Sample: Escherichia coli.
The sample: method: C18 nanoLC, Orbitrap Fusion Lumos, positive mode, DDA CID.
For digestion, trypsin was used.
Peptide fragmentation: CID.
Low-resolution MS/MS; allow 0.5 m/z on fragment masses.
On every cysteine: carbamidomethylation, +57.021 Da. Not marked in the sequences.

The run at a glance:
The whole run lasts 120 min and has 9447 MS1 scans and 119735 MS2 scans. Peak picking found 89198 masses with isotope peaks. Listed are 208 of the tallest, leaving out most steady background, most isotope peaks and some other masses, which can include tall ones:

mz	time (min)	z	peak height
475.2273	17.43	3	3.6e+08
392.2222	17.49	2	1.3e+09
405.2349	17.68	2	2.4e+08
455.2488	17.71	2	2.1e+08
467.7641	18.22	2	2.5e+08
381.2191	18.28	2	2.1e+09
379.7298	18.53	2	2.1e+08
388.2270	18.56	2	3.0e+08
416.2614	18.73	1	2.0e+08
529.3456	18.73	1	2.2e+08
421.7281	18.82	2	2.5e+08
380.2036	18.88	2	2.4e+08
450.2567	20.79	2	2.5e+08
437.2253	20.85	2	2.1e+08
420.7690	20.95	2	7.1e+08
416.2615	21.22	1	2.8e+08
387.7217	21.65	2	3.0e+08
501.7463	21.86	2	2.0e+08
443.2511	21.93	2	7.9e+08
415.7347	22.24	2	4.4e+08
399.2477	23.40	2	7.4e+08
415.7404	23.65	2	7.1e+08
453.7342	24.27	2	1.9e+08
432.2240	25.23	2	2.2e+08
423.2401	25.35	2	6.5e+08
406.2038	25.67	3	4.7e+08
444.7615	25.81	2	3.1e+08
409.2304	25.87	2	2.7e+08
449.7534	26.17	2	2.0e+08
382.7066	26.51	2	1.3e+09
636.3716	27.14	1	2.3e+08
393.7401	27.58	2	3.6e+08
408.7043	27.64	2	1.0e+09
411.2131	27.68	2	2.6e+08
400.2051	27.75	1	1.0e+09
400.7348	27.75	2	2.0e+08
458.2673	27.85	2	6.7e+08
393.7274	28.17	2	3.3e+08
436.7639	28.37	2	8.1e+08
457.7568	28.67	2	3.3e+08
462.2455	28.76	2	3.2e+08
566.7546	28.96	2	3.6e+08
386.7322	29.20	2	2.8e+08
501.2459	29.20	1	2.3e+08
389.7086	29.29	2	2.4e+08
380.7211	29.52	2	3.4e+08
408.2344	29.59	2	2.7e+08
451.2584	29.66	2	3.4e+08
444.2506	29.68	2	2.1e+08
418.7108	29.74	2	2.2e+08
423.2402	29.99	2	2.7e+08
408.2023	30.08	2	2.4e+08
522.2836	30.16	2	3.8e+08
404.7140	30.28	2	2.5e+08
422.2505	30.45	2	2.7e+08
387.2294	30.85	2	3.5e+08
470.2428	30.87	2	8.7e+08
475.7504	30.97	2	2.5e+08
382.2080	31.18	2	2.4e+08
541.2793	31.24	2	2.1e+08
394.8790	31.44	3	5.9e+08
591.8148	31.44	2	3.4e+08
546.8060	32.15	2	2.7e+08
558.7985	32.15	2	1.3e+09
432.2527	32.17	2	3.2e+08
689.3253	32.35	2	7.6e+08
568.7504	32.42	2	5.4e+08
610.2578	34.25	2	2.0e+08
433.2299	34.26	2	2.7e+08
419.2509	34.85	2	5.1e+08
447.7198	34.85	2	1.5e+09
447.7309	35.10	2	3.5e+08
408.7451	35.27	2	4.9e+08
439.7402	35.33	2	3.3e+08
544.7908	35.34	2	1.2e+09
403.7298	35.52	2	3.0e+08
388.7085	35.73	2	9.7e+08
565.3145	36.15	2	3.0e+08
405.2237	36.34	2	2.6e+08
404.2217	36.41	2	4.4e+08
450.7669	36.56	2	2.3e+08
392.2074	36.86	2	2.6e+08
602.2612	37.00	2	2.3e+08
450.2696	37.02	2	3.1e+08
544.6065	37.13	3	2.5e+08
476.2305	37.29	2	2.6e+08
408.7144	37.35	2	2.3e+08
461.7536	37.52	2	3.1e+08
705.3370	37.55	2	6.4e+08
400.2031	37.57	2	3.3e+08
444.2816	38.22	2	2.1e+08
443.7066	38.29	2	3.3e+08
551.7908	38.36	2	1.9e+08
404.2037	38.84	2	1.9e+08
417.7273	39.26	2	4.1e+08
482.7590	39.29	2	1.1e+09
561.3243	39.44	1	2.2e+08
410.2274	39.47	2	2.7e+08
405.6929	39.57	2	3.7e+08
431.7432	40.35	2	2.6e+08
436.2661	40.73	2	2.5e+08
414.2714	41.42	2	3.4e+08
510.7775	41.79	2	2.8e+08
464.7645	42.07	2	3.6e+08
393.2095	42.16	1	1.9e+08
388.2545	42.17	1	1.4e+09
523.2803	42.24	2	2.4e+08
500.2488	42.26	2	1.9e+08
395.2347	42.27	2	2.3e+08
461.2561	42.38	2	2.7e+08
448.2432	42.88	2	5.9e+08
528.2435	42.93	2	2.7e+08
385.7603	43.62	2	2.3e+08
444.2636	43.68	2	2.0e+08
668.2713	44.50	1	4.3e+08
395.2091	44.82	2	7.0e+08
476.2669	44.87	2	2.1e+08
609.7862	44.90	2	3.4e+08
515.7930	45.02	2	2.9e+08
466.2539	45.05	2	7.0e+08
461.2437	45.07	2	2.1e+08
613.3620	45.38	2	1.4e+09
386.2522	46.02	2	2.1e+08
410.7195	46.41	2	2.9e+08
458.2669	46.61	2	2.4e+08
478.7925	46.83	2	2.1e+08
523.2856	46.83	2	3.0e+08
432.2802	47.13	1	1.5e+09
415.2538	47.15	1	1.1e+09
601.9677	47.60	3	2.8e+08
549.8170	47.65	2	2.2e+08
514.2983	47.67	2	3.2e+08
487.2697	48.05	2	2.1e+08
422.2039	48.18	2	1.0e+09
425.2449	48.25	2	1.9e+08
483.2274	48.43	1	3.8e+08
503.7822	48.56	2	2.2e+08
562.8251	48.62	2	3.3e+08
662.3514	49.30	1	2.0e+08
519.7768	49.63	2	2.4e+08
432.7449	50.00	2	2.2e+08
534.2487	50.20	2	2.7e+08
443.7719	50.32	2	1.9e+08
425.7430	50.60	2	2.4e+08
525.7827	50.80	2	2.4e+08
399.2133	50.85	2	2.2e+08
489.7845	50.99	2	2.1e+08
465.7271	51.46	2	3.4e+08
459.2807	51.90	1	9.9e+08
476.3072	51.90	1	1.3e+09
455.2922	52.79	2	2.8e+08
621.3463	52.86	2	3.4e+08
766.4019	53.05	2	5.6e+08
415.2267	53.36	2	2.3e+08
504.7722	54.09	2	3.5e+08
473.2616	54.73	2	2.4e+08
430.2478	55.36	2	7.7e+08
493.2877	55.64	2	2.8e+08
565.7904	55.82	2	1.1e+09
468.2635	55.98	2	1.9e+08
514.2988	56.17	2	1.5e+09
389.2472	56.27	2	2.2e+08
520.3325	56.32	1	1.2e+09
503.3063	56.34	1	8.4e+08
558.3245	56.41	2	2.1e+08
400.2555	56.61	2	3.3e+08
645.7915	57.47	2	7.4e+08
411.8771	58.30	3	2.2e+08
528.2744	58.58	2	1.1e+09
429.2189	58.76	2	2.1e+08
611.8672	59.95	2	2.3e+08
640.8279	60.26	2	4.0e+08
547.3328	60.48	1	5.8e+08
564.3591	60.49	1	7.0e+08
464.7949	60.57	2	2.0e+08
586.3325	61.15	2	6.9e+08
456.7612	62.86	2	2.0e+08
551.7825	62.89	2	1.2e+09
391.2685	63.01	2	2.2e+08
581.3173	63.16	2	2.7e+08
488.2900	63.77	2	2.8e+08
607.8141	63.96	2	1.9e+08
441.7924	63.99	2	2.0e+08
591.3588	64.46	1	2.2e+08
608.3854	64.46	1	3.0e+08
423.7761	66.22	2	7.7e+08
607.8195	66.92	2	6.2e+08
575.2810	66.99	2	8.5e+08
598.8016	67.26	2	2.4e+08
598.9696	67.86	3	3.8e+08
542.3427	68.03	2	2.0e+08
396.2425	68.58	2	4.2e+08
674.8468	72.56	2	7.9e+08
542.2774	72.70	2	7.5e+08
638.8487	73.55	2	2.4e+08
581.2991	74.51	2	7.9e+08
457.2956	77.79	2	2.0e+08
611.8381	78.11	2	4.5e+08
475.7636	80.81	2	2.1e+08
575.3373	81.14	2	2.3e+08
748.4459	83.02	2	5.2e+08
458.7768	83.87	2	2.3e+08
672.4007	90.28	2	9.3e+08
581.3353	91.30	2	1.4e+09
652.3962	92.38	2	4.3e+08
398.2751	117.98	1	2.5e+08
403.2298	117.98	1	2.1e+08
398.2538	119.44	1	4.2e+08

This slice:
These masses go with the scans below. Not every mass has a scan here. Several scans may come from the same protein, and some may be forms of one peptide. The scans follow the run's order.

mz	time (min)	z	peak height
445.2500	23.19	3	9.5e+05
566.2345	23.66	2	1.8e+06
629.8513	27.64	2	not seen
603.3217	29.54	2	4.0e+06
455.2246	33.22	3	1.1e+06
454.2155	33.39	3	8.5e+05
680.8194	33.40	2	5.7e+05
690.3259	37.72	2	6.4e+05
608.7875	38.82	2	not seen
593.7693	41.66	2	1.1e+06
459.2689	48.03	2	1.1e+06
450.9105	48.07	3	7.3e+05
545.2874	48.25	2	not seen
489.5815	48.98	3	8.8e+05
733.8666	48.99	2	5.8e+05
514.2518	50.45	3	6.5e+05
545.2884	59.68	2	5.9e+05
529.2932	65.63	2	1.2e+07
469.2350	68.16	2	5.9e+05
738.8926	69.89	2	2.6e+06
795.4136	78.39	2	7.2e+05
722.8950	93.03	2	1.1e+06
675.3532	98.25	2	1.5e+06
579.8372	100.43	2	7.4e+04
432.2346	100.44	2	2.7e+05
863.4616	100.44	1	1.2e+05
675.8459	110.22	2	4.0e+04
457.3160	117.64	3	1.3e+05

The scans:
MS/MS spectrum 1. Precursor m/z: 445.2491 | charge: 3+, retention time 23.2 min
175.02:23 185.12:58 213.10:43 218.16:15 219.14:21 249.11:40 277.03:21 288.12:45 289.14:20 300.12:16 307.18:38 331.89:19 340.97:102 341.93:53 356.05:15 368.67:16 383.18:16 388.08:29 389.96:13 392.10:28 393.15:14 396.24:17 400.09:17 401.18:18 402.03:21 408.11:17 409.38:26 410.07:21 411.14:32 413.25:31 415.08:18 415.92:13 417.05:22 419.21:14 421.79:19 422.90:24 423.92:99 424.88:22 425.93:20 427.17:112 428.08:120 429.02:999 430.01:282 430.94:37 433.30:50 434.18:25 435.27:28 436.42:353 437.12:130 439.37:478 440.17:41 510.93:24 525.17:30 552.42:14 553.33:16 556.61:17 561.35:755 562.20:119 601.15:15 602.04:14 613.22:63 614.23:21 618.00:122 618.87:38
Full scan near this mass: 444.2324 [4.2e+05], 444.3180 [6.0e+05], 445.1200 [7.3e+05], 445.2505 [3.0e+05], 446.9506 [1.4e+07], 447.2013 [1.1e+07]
Peak annotations: y9 2+ 510.93 | y9 3+ 340.97 | y10 2+ 561.35 | y11 2+ 618.00 | b2 213.10 | b4 428.08 | a2 185.12 | precursor-H2O 3+ 439.37
Sequence: VLTNSETNSIKK
Posterior probability: 45%
Protein: Uncharacterized protein YjbD (yjbD, P32685), if the peptide is right

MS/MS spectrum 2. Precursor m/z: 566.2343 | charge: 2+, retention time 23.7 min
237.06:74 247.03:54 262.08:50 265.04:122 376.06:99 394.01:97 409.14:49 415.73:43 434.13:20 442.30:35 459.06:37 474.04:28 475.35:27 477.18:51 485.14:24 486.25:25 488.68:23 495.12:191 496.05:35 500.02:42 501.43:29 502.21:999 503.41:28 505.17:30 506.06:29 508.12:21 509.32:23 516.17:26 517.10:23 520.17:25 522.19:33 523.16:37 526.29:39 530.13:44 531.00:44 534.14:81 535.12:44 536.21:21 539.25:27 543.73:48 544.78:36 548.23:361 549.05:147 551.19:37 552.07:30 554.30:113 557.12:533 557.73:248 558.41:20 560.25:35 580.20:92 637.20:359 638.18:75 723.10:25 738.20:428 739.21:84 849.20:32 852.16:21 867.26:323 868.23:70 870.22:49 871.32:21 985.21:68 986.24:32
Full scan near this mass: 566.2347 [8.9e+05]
Peak annotations: y2 262.08 | y3 409.14 | y4 523.16 | y5 580.20 | y6 637.20 | y7 738.20 | y8 867.26 | y8 2+ 434.13 | b2 265.04 | b3 394.01 | b4 495.12 | b7 723.10 | b8 870.22 | b9 985.21 | y4-H2O 505.17 | y8-H2O 849.20 | b2-H2O 247.03 | b3-H2O 376.06 | b5-H2O 534.14 | b8-H2O 852.16 | a2 237.06 | precursor-H2O 2+ 557.12 | b4 13C 496.05 | y6 13C 638.18 | y7 13C 739.21 | y8 13C 868.23 | b8 13C 871.32 | b9 13C 986.24
Sequence: M(diox)TETGGNFDK
Posterior probability: 90%
Protein: 3-hydroxydecanoyl-[acyl-carrier-protein] dehydratase (fabA, P0A6Q4)

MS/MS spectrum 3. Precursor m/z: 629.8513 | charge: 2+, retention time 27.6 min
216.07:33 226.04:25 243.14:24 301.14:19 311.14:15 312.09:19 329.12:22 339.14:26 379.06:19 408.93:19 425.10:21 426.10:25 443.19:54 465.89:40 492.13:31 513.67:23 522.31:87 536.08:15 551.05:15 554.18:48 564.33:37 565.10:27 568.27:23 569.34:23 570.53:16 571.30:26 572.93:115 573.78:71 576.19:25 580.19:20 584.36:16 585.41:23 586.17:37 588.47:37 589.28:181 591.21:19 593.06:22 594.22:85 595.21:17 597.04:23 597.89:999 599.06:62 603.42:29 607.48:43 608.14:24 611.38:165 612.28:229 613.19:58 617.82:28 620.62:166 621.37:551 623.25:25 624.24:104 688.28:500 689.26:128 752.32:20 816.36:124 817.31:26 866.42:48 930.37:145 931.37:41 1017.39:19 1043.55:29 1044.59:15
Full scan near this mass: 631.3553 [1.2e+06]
Peak annotations: y3 379.06 | y4 492.13 | y6 688.28 | y7 816.36 | y8 930.37 | y9 1043.55 | y9 2+ 522.31 | y10 2+ 572.93 | b2 216.07 | b3 329.12 | b4 443.19 | b5 571.30 | b4-H2O 425.10 | b4-NH3 426.10 | b5-NH3 554.18 | precursor-H2O 2+ 620.62 | y6 13C 689.26 | y7 13C 817.31 | y8 13C 931.37 | y9 13C 1044.59
Sequence: NTLNKPVIM(ox)GR
Posterior probability: 99%
Protein: Dihydrofolate reductase (folA, P0ABQ4)

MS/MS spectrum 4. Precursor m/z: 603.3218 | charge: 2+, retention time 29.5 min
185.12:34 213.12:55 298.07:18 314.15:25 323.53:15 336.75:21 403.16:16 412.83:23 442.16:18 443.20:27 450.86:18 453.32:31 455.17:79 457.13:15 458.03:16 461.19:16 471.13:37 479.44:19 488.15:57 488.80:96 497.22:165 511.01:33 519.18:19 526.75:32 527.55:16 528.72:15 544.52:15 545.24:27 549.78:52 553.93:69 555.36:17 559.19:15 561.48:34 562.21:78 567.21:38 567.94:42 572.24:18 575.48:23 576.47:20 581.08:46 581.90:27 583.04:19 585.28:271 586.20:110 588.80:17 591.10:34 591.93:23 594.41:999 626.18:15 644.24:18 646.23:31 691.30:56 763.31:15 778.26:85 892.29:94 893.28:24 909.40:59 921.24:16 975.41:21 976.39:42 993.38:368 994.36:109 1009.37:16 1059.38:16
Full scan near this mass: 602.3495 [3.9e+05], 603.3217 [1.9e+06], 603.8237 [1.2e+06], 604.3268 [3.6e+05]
Peak annotations: y4 461.19 | y5 562.21 | y6 691.30 | y7 778.26 | y8 892.29 | y9 993.38 | y10 2+ 553.93 | b2 213.12 | b3 314.15 | b6 644.24 | y4-H2O 443.20 | y5-NH3 545.24 | y9-H2O 975.41 | y9-NH3 976.39 | a2 185.12 | b5-H2O or y9 2+ 497.22 | precursor-H2O 2+ 594.41 | y8 13C 893.28 | y9 13C 994.36
Sequence: VLTNSETNSIK
Posterior probability: 99%
Protein: Uncharacterized protein YjbD (yjbD, P32685)

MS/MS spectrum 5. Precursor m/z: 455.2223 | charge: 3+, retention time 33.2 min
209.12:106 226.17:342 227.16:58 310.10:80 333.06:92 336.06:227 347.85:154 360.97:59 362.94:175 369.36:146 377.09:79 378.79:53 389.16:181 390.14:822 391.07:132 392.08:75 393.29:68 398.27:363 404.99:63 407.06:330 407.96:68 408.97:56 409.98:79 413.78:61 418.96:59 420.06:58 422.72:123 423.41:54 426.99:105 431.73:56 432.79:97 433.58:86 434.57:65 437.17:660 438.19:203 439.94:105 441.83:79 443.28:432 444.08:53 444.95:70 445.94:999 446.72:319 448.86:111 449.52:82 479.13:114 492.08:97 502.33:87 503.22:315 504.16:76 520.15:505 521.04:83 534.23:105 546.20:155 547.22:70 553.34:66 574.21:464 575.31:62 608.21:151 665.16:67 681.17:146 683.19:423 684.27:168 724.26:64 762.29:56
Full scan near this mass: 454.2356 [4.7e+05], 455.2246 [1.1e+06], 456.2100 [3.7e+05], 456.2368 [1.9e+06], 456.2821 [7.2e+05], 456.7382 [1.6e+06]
Peak annotations: y4 479.13 | y5 608.21 | y7 2+ 404.99 | b7 2+ 378.79 | b8 2+ 443.28 | b10 2+ 574.21 | precursor-H2O 3+ 449.52
Sequence: EQVQASLENM(ox)AK
Posterior probability: 90%
Protein: Malate synthase G (glcB, P37330)

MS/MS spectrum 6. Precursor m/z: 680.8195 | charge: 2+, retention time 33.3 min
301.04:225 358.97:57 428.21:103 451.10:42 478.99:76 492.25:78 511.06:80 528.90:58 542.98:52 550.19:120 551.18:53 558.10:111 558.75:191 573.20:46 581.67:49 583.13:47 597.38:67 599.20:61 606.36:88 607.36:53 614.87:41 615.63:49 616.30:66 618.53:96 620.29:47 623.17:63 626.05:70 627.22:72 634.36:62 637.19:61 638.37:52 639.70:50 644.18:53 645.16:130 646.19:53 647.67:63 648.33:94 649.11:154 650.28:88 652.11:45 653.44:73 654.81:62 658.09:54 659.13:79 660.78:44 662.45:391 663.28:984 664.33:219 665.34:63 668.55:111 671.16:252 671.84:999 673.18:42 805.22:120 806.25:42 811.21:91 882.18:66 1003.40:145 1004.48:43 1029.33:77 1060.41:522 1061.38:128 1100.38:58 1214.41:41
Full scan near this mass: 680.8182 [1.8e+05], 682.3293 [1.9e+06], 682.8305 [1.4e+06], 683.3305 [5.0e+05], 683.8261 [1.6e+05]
Peak annotations: y5 550.19 | y6 649.11 | y9 1003.40 | y10 1060.41 | b2 301.04 | b5 583.13 | b7 811.21 | b8 882.18 | b9 1029.33 | b10 1100.38 | b11 1214.41 | precursor-H2O 2+ 671.84 | y5 13C 551.18 | y9 13C 1004.48 | y10 13C 1061.38
Sequence: M(diox)HGPQEVAFANK
Posterior probability: 90%
Protein: Malate synthase G (glcB, P37330)

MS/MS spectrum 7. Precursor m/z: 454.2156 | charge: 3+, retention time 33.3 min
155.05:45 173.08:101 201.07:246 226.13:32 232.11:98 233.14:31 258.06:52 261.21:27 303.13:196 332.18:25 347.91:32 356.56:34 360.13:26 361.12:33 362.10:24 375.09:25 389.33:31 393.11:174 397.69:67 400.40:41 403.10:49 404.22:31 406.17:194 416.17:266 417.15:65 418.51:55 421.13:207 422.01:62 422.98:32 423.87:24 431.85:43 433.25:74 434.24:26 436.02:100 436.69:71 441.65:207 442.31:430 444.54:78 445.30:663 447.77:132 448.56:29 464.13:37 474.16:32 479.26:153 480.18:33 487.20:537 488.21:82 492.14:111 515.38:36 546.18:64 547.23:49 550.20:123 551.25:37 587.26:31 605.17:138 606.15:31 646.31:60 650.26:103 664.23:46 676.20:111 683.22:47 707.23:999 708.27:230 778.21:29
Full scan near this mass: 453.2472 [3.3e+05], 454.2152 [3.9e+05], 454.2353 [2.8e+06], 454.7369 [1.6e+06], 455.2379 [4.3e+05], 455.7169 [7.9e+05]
Peak annotations: y2 261.21 | y3 332.18 | y4 479.26 | y5 550.20 | b7 2+ 406.17 | b8 2+ 441.65 | y4 13C 480.18 | y5 13C 551.25
Sequence: M(ox)HGP(ox)QEVAFANK
Posterior probability: 15%
Other possibilities: M(ox)H(ox)GPQEVAFANK (15%)
The site of the modification is ambiguous.
Protein: Malate synthase G (glcB, P37330), if the peptide is right

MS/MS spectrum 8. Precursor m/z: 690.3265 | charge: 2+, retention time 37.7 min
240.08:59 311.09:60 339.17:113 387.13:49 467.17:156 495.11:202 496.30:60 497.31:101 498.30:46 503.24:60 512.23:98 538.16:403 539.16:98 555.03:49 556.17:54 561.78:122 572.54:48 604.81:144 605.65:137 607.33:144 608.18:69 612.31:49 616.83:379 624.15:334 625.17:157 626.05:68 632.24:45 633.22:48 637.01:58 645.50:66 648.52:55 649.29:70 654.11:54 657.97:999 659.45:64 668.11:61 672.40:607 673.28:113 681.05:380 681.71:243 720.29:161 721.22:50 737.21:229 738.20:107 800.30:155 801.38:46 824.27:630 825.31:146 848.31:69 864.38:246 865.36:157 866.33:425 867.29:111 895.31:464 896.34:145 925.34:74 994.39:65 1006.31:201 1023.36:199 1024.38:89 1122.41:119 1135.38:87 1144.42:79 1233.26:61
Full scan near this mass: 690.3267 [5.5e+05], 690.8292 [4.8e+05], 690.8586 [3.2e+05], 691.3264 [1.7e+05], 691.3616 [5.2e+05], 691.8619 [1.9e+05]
Peak annotations: y4 495.11 | y5 624.15 | y6 737.21 | y7 824.27 | y8 895.31 | y9 1023.36 | y9 2+ 512.23 | y10 1122.41 | y10 2+ 561.78 | b5 556.17 | y6-NH3 720.29 | y9-NH3 1006.31 | y11-H2O 2+ 616.83 | b2-H2O 240.08 | b3-H2O 339.17 | b4-H2O 467.17 | b5-H2O 538.16 | b10-H2O 1144.42 | precursor-H2O 2+ 681.05 | y4 13C 496.30 | y6-NH3 13C 721.22 | y6 13C 738.20 | y7 13C 825.31 | y8 13C 896.34 | y9 13C 1024.38
Sequence: EQVQASLENM(diox)AK
Posterior probability: 90%
Protein: Malate synthase G (glcB, P37330)

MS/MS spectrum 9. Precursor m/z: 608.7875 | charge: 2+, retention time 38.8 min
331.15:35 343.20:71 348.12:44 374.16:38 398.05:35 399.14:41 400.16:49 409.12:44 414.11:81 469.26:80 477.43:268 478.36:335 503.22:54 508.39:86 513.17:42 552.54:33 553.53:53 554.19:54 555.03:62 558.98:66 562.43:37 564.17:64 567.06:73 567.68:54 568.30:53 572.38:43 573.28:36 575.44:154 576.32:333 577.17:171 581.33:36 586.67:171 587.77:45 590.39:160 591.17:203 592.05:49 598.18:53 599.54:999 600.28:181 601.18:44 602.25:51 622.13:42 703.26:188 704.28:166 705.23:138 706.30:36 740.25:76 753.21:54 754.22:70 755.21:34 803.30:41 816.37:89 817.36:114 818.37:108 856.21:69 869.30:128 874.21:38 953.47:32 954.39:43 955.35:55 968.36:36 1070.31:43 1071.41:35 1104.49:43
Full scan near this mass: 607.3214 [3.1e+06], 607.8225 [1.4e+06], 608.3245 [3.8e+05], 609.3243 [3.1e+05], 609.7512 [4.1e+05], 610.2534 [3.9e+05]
Peak annotations: y3 343.20 | y4 414.11 | y5 577.17 | y6 740.25 | y7 869.30 | y8 968.36 | b3 348.12 | b6 803.30 | b7 874.21 | b5-H2O 622.13 | b7-H2O 856.21 | precursor-H2O 2+ 599.54
Sequence: M(ox)TVEYYAPAR
Posterior probability: 99%
Protein: Acyl-CoA thioester hydrolase YbgC (ybgC, P0A8Z5)

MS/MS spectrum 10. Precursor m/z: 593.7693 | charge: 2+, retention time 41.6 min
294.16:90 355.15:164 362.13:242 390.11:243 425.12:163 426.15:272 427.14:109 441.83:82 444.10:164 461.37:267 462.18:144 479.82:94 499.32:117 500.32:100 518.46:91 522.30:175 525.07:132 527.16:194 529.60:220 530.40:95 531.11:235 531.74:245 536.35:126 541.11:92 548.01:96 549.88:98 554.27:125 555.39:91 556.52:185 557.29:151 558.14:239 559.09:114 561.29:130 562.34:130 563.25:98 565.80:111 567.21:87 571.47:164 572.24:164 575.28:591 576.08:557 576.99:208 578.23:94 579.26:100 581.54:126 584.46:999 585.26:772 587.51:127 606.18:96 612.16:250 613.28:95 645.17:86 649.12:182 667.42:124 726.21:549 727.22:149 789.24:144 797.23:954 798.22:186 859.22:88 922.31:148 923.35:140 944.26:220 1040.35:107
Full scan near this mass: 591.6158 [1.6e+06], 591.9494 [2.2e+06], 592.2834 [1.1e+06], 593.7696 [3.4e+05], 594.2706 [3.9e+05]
Peak annotations: y2 294.16 | y4 525.07 | y5 612.16 | y6 726.21 | y7 797.23 | y8 944.26 | y9 2+ 529.60 | b4 390.11 | b6 575.28 | b10 1040.35 | b5-NH3 444.10 | b7-NH3 645.17 | a4 362.13 | b6-NH3 or y10 2+ 558.14 | precursor-H2O 2+ 584.46 | y5 13C 613.28 | y6 13C 727.22 | y7 13C 798.22
Sequence: AGNFANSCAFK
Posterior probability: 99%
Protein: Malate synthase G (glcB, P37330)

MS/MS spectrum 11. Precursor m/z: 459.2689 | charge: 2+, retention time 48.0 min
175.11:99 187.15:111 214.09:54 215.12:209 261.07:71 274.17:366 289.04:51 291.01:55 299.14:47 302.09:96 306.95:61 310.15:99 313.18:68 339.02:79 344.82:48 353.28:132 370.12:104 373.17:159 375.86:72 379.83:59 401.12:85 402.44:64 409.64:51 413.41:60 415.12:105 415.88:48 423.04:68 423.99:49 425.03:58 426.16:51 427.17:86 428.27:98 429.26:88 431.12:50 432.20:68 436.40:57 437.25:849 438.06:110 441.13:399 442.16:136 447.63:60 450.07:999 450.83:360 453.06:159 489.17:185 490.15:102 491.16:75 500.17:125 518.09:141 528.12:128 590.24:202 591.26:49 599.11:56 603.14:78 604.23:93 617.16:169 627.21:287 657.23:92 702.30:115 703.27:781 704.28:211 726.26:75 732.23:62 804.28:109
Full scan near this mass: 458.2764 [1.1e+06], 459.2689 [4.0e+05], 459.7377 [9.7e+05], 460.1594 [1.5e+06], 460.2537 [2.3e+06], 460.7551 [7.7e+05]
Peak annotations: y2 261.07 | y4 489.17 | y5 590.24 | y6 703.27 | y7 804.28 | b2 215.12 | b6 657.23 | b3-H2O 310.15 | a2 187.15 | precursor-H2O 2+ 450.07 | y5 13C 591.26 | y6 13C 704.28
Sequence: ITLTIDNK
Posterior probability: 99%
Protein: Probable fructoselysine utilization operon transcriptional repressor (frlR, Q8X835)

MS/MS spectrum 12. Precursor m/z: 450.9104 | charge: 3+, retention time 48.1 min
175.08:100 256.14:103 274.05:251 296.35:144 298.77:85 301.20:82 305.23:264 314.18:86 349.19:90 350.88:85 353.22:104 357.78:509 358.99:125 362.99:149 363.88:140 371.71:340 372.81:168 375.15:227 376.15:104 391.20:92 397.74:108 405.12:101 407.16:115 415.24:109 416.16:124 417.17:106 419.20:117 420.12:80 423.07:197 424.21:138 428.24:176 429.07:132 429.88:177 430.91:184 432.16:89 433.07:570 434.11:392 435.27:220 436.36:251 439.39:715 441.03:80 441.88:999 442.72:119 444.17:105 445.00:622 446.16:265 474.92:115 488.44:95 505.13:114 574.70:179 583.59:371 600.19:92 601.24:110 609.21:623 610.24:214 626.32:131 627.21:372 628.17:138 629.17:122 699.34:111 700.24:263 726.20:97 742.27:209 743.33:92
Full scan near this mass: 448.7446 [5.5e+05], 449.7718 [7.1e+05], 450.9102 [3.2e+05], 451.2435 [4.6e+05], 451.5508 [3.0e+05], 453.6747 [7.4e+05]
Peak annotations: y1 175.08 | y2 274.05 | y3 375.15 | y4 446.16 | y5 609.21 | y5 2+ 305.23 | b6 742.27 | b6 2+ 371.71 | precursor-H2O 3+ 445.00 | y5 13C 610.24 | b6 13C 743.33
Sequence: YSHQLLYATVR
Posterior probability: 98%
Protein: Probable fructoselysine utilization operon transcriptional repressor (frlR, Q8X835)

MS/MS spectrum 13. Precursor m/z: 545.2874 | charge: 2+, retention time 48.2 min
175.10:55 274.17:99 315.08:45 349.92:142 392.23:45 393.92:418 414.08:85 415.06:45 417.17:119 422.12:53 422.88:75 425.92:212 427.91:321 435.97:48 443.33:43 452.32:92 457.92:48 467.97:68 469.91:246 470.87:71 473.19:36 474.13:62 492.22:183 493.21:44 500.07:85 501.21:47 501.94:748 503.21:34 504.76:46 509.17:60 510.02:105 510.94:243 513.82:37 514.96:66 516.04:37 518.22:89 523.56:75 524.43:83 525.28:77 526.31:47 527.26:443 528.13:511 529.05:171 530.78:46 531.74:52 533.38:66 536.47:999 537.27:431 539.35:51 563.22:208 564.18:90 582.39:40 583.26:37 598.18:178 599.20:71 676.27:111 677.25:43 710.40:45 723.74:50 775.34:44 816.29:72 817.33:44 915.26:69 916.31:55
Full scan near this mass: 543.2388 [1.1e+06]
Peak annotations: y1 175.10 | y2 274.17 | y3 492.22 | y4 563.22 | y5 676.27 | y6 775.34 | y7 2+ 452.32 | b3 315.08 | b4 414.08 | b5 527.26 | b6 598.18 | b7 816.29 | y3-H2O 474.13 | b5-H2O 509.17 | precursor-H2O 2+ 536.47 | y3 13C 493.21 | y4 13C 564.18 | b6 13C 599.20 | y5 13C 677.25 | b7 13C 817.33
Sequence: GEQVIAW(diox)VR
Posterior probability: 90%
Protein: Malate synthase G (glcB, P37330)

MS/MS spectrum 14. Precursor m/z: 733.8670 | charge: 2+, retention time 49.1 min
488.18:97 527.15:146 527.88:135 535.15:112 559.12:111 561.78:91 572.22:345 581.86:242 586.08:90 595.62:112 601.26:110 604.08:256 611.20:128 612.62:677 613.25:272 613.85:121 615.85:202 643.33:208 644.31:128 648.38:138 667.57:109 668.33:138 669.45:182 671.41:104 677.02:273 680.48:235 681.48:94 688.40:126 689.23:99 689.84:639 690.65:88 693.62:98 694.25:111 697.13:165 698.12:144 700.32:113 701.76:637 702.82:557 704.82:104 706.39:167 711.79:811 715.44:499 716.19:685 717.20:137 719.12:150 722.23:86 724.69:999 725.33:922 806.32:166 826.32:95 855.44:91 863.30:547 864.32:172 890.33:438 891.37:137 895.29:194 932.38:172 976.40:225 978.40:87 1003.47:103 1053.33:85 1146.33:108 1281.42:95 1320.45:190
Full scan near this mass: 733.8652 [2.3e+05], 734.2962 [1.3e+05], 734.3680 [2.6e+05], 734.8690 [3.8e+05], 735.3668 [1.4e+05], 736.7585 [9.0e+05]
Peak annotations: y5 572.22 | y6 643.33 | y7 806.32 | y8 863.30 | y9 976.40 | y11 2+ 612.62 | b8 895.29 | b12 1320.45 | precursor-H2O 2+ 724.69 | y8 13C 864.32
Sequence: IETM(ox)LGM(diox)APNTLK
Posterior probability: 90%
Protein: Malate synthase G (glcB, P37330)

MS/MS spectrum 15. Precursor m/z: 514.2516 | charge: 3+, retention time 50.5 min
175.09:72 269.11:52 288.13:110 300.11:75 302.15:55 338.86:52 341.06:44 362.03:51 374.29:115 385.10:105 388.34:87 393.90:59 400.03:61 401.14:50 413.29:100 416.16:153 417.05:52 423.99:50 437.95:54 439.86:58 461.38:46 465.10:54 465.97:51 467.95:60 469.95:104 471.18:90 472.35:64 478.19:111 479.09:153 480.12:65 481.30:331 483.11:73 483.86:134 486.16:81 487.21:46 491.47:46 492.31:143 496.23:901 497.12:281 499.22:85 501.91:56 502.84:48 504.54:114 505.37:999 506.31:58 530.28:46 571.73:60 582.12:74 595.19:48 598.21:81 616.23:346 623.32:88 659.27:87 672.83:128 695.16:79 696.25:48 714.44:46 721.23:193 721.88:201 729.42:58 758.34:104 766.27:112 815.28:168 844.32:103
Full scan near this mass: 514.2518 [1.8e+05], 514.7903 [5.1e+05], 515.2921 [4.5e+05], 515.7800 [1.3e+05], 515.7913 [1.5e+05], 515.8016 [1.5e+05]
Peak annotations: y1 175.09 | y4 582.12 | y5 695.16 | y6 766.27 | y11 2+ 672.83 | y12 2+ 721.23 | b6 2+ 338.86 | b7 2+ 388.34 | y12 3+ or y8-H2O 2+ 481.30
Sequence: VPDIHNVALM(diox)EDR
Posterior probability: 85%
Protein: Malate synthase G (glcB, P37330)

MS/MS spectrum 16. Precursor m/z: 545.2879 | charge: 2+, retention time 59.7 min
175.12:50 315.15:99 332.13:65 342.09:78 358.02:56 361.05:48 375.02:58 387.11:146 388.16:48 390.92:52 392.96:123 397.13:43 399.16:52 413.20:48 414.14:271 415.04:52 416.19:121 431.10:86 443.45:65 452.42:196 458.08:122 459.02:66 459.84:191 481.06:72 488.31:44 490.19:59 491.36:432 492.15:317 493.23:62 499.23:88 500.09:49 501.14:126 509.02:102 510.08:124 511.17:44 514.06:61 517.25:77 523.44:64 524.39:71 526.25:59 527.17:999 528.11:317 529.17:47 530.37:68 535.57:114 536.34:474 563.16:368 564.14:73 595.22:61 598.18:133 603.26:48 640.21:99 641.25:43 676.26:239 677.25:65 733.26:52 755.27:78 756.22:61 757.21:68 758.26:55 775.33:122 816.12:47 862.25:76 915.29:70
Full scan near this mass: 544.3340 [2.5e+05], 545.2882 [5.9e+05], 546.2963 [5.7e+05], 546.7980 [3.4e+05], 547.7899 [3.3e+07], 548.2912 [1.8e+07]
The same precursor as scan 13, but 11 min later. Shared peaks include scan 13's b4, b5, b6, y1, y4, y5, y6 and y7 2+.
Peak annotations: y1 175.12 | y4 563.16 | y5 676.26 | y6 775.33 | y7 2+ 452.42 | b3 315.15 | b4 414.14 | b5 527.17 | b6 598.18 | b8 915.29 | b4-NH3 397.13 | b5-NH3 510.08 | a5 499.23 | precursor-H2O 2+ 536.34 | b4 13C 415.04 | b5-NH3 13C 511.17 | b5 13C 528.11 | y4 13C 564.14 | y5 13C 677.25
Sequence: GEQVIAW(diox)VR
Posterior probability: 90%
Protein: Malate synthase G (glcB, P37330)

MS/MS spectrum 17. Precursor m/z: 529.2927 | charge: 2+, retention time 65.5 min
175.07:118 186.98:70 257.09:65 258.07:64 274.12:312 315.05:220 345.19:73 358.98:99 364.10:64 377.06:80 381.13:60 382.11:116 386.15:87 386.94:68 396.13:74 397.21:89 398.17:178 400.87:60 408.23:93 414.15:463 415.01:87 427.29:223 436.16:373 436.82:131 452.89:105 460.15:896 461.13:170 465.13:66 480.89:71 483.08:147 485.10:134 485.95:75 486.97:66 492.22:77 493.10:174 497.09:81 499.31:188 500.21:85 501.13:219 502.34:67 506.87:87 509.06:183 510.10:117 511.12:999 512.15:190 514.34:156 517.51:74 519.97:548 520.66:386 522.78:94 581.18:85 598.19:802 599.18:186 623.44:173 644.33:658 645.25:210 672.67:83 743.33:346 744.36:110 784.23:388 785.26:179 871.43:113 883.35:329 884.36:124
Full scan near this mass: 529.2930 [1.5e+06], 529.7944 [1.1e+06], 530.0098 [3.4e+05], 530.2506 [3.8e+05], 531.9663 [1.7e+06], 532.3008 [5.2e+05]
Compared with scan 13, this peptide measures about 31.99 Da lighter. Recurring here: that scan's b3, b4, b6, y1 and y2. Moved by the same mass, divided by the ion's charge: scan 13's b7 to 784.23, y3 to 460.15, y5 to 644.33, y6 to 743.33, y7 2+ to 436.16.
Peak annotations: y1 175.07 | y2 274.12 | y3 460.15 | y5 644.33 | y6 743.33 | y7 871.43 | y7 2+ 436.16 | b2 186.98 | b3 315.05 | b4 414.15 | b6 598.19 | b7 784.23 | b8 883.35 | y2-NH3 257.09 | b4-H2O 396.13 | b6-NH3 581.18 | precursor-H2O 2+ 519.97 | b4 13C 415.01 | y3 13C 461.13 | b6 13C 599.18 | y5 13C 645.25 | y6 13C 744.36 | b7 13C 785.26 | b8 13C 884.36
Sequence: GEQVIAWVR
Posterior probability: 99%
Protein: Malate synthase G (glcB, P37330)

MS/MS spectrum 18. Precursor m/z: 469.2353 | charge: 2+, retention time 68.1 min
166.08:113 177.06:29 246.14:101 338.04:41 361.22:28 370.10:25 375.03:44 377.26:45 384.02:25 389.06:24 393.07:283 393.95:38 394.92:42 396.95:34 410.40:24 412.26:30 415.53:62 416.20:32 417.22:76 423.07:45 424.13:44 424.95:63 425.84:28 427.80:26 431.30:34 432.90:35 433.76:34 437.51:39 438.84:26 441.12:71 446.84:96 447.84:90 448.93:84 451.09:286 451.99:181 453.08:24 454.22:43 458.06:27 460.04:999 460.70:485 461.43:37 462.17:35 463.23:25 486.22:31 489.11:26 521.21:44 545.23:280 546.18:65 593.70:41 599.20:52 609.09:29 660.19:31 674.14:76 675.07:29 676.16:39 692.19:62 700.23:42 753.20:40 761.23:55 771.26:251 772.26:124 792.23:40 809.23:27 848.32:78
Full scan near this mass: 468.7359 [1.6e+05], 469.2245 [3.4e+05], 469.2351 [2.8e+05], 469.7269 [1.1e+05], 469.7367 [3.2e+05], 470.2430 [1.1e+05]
Peak annotations: y2 177.06 | y4 393.07 | y5 521.21 | b4 417.22 | b5 545.23 | b6 660.19 | b7 761.23 | b8 848.32 | y4-H2O 375.03 | precursor-H2O 2+ 460.04 | y4 13C 393.95 | b5 13C 546.18
Sequence: VGLFQDTSA
Posterior probability: 95%
Protein: 3-hydroxydecanoyl-[acyl-carrier-protein] dehydratase (fabA, P0A6Q4)

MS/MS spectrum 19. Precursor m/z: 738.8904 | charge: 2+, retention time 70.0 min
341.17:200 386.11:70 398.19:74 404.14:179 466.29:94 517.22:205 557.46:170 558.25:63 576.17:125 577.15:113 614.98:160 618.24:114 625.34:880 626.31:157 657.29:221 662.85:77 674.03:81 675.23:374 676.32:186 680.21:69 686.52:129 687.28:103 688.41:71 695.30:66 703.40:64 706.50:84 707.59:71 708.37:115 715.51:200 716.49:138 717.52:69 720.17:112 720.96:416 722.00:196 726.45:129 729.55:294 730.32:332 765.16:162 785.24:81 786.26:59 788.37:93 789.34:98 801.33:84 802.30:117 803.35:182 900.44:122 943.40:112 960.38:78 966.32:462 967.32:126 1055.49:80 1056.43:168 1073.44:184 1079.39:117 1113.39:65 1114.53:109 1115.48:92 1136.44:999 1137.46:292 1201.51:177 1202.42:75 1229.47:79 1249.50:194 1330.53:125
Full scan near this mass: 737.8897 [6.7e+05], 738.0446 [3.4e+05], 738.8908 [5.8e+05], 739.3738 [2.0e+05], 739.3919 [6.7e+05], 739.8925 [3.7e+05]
Peak annotations: y3 404.14 | y4 517.22 | y5 618.24 | y6 675.23 | y7 803.35 | y8 966.32 | y9 1079.39 | y10 1136.44 | y11 1249.50 | y11 2+ 625.34 | b3 341.17 | b4 398.19 | b7 802.30 | b9 960.38 | b10 1073.44 | b11 1201.51 | b12 1330.53 | y3-H2O 386.11 | b7-NH3 785.24 | b9-NH3 943.40 | b10-H2O 1055.49 | b10-NH3 1056.43 | y6-H2O or b6-NH3 657.29 | precursor-H2O 2+ 730.32 | y6 13C 676.32 | y8 13C 967.32 | y10 13C 1137.46 | b11 13C 1202.42
Sequence: NLLGLM(diox)QGTLQEK
Posterior probability: 90%
Protein: Malate synthase G (glcB, P37330)

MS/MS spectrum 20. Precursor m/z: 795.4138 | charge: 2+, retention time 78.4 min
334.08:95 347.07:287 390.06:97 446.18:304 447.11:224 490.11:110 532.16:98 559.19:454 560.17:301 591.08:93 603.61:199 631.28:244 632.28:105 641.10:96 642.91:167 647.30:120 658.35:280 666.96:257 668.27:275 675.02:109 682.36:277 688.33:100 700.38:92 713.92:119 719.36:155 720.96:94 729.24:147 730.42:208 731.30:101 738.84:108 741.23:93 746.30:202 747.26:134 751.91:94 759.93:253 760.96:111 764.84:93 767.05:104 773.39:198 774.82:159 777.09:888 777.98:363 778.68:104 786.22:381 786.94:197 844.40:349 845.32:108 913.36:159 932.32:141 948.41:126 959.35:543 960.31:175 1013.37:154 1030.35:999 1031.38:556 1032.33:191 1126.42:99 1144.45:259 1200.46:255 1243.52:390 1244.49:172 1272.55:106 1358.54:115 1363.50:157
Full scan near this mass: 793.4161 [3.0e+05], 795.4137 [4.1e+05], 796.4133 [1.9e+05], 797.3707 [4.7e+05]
Peak annotations: y3 347.07 | y4 446.18 | y5 559.19 | y6 658.35 | y8 844.40 | y9 959.35 | y10 1030.35 | y12 1200.46 | y13 1363.50 | y13 2+ 682.36 | y14 2+ 738.84 | b3 390.06 | b4 447.11 | b6 631.28 | b7 746.30 | b9 932.32 | b11 1144.45 | b12 1243.52 | b13 1358.54 | a5 532.16 | b10-H2O or y10-NH3 1013.37 | y11-NH3 or b11-H2O 1126.42 | precursor-H2O 2+ 786.22 | b6 13C 632.28 | y8 13C 845.32 | y9 13C 960.31 | b12 13C 1244.49
Sequence: LIM(diox)GLADGEVLVDGR
Posterior probability: 90%
Protein: 3-hydroxydecanoyl-[acyl-carrier-protein] dehydratase (fabA, P0A6Q4)

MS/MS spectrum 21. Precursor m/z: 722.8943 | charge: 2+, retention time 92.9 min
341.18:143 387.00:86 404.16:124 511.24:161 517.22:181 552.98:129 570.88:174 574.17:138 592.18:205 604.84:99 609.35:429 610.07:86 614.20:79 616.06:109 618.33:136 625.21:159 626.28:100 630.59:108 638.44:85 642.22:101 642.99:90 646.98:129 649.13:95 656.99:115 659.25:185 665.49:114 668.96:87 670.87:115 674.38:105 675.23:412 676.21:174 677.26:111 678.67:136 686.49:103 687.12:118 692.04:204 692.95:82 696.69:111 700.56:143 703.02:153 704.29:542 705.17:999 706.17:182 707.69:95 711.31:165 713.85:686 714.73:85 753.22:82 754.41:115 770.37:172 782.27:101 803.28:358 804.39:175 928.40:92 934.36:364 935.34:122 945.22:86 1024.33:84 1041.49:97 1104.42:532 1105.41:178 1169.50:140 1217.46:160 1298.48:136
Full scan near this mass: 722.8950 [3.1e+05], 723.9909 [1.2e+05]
Against scan 19, the neutral mass is about 31.99 Da lighter. Shared peaks include scan 19's b3, y3, y4, y5, y6 and y7. Shifted by that mass: that scan's b7 to 770.37, b9 to 928.40, b10 to 1041.49, b11 to 1169.50, y8 to 934.36.
Peak annotations: y3 404.16 | y4 517.22 | y5 618.33 | y6 675.23 | y7 803.28 | y8 934.36 | y10 1104.42 | y11 1217.46 | y11 2+ 609.35 | b3 341.18 | b5 511.24 | b6 642.22 | b7 770.37 | b9 928.40 | b10 1041.49 | b11 1169.50 | b6-NH3 625.21 | b7-NH3 753.22 | a6 614.20 | precursor-H2O 2+ 713.85 | y6 13C 676.21 | y7 13C 804.39 | y8 13C 935.34 | y10 13C 1105.41
Sequence: NLLGLMQGTLQEK
Posterior probability: 99%
Protein: Malate synthase G (glcB, P37330)

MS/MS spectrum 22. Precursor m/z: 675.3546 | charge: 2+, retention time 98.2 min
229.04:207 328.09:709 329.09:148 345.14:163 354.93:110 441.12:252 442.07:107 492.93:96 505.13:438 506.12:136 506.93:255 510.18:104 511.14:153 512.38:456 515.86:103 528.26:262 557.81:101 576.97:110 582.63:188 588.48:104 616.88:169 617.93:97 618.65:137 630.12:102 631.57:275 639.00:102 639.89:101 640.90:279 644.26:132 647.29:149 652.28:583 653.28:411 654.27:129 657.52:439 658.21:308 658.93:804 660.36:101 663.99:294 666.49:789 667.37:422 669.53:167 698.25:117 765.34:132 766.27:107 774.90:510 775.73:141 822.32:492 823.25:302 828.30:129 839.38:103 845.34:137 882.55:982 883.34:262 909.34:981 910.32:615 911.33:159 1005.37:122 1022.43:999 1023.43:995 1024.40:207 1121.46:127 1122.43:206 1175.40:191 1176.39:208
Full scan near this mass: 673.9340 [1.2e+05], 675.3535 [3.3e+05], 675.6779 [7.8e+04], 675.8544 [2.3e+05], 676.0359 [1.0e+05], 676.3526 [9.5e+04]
Peak annotations: y3 345.14 | y4 505.13 | y5 652.28 | y6 765.34 | y7 822.32 | y8 909.34 | y9 1022.43 | y10 1121.46 | b2 229.04 | b3 328.09 | b4 441.12 | b5 528.26 | b7 698.25 | b8 845.34 | b9 1005.37 | b11 1175.40 | b5-H2O 510.18 | b5-NH3 511.14 | b8-NH3 828.30 | precursor-H2O 2+ 666.49 | y4 13C 506.12 | y7 13C 823.25 | y8 13C 910.32
Sequence: NNVLSGLFCGLR
Posterior probability: 99%
Protein: Malate synthase G (glcB, P37330)

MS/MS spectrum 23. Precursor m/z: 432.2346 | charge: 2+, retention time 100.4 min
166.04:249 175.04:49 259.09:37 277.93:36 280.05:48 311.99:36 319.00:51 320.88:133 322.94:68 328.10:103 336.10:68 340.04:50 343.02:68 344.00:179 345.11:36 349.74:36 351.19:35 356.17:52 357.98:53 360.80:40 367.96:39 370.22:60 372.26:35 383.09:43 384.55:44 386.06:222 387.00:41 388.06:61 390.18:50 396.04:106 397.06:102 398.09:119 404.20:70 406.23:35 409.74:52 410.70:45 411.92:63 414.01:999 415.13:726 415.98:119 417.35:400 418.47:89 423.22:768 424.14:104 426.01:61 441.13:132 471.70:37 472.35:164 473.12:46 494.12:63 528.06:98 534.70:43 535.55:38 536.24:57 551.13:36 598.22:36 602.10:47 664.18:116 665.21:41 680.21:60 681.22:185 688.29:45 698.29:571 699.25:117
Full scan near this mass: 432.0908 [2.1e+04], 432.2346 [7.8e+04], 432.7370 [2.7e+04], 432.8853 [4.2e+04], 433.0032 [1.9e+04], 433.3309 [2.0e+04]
Relative to scan 22, the neutral mass is about 486.24 Da lighter. The peaks in common include that scan's b3, b4 and b7. Shifted by that mass: that scan's y5 to 166.04 (y1 here), y7 to 336.10 (y3 here), y9 to 536.24 (y5 here).
Peak annotations: y1 166.04 | y3 336.10 | y5 536.24 | b3 328.10 | b4 441.13 | b7 698.29 | b7-H2O 680.21 | b7-NH3 681.22 | b7 13C 699.25
Sequence: NNVLSGLF
Posterior probability: 95%
Protein: Malate synthase G (glcB, P37330)

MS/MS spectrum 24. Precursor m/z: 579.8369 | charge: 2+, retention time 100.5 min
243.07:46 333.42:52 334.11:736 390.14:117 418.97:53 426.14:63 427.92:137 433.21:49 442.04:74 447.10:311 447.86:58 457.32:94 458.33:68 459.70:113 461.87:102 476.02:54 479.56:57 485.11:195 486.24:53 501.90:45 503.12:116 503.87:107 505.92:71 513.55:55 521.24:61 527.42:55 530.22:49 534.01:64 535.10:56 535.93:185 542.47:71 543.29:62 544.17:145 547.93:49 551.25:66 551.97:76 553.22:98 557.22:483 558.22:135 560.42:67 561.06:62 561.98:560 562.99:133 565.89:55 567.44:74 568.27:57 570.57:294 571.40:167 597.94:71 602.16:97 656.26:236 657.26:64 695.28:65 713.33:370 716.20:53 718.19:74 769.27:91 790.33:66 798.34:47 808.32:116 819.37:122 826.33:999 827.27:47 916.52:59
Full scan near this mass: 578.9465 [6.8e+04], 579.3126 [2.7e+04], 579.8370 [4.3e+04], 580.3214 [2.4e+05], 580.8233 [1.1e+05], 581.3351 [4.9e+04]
Peak annotations: y4 557.22 | y5 656.26 | y6 769.27 | y7 916.52 | b2 243.07 | b3 390.14 | b4 503.12 | b5 602.16 | b7 798.34 | b4-H2O 485.11 | precursor-H2O 2+ 570.57 | b4-H2O 13C 486.24 | y4 13C 558.22 | y5 13C 657.26
Sequence: ELFIVPVWR
Posterior probability: 98%
Protein: Probable Ni/Fe-hydrogenase 1 B-type cytochrome subunit (hyaC, P0AAM2)

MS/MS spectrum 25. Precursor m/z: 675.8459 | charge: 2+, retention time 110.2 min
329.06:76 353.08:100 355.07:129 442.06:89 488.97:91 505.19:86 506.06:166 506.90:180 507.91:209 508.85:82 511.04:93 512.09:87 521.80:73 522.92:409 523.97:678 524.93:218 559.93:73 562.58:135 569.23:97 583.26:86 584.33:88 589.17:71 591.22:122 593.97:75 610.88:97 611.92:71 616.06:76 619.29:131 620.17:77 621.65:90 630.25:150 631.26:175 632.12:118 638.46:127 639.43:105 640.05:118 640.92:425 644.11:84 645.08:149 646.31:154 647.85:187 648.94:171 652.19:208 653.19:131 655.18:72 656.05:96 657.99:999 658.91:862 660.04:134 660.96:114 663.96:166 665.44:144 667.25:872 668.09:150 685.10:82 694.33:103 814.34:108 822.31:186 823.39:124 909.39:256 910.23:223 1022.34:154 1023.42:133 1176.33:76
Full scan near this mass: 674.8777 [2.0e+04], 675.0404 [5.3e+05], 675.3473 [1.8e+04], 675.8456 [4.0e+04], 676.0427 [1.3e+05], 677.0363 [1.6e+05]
Peak annotations: y4 505.19 | y5 652.19 | y7 822.31 | y8 909.39 | y9 1022.34 | b3 329.06 | b4 442.06 | b11 1176.33 | b5-H2O 511.04 | b6-NH3 569.23 | y7 13C 823.39
Sequence: NN(deam)VLSGLFCGLR
Posterior probability: 35%
Other possibilities: N(deam)NVLSGLFCGLR (10%)
The site of the modification is ambiguous.
Protein: Malate synthase G (glcB, P37330), if the peptide is right

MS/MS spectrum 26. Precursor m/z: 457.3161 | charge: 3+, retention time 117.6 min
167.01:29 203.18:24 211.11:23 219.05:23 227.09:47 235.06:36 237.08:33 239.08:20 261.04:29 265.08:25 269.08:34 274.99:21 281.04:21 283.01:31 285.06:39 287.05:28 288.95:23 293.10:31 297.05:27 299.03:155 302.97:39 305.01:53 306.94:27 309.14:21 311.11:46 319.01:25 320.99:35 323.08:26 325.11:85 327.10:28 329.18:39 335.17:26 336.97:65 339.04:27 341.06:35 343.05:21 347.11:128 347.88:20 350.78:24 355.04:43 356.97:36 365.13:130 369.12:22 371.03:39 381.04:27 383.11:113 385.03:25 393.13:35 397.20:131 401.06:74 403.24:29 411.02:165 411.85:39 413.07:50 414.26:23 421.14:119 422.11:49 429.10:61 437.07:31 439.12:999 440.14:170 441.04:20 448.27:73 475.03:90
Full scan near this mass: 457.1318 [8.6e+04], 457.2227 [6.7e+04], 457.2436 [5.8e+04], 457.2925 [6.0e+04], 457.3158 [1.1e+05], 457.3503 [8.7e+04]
Peak annotations: none made
Sequence: not identified

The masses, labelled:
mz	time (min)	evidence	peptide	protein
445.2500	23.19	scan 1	VLTNSETNSIKK (only a guess)	yjbD, if the peptide is right
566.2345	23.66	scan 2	M(diox)TETGGNFDK	fabA
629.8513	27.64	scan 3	NTLNKPVIM(ox)GR	folA
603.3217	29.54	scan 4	VLTNSETNSIK	yjbD
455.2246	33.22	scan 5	EQVQASLENM(ox)AK	glcB
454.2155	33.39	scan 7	M(ox)HGP(ox)QEVAFANK (only a guess)	glcB, if the peptide is right
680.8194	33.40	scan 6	M(diox)HGPQEVAFANK	glcB
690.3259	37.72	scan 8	EQVQASLENM(diox)AK	glcB
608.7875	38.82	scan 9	M(ox)TVEYYAPAR	ybgC
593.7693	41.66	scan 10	AGNFANSCAFK	glcB
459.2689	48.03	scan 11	ITLTIDNK	frlR
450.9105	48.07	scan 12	YSHQLLYATVR	frlR
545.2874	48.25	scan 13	GEQVIAW(diox)VR	glcB
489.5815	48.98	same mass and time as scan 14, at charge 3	IETM(ox)LGM(diox)APNTLK	glcB
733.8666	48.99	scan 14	IETM(ox)LGM(diox)APNTLK	glcB
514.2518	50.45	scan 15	VPDIHNVALM(diox)EDR	glcB
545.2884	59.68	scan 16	GEQVIAW(diox)VR	glcB
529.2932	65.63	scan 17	GEQVIAWVR	glcB
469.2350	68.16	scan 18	VGLFQDTSA	fabA
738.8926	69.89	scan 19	NLLGLM(diox)QGTLQEK	glcB
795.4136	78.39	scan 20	LIM(diox)GLADGEVLVDGR	fabA
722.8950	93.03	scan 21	NLLGLMQGTLQEK	glcB
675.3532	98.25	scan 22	NNVLSGLFCGLR	glcB
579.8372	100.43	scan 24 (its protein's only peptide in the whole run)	ELFIVPVWR	hyaC (rests on one peptide)
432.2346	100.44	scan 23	NNVLSGLF	glcB
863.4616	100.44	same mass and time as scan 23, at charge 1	NNVLSGLF	glcB
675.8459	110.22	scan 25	NN(deam)VLSGLFCGLR (only a guess)	glcB, if the peptide is right
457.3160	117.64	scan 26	unassigned	-

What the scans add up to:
- Scans 2, 18 and 20: 3 peptides of 3-hydroxydecanoyl-[acyl-carrier-protein] dehydratase (fabA, P0A6Q4). These scans cover residues 43-52, 139-153 and 163-171 of its 172 residues.
- Scans 5, 6, 8, 10, 13, 14, 15, 16, 17, 19, 21, 22 and 23: 9 peptides of Malate synthase G (glcB, P37330). These scans cover residues 163-171, 289-301, 393-404, 409-421, 488-499, 620-632, 654-665 and 681-691 of its 723 residues. Scans 7 and 25 may belong here too.
- Scans 11 and 12: 2 peptides of Probable fructoselysine utilization operon transcriptional repressor (frlR, Q8X835). These scans cover residues 7-17 and 234-241 of its 243 residues.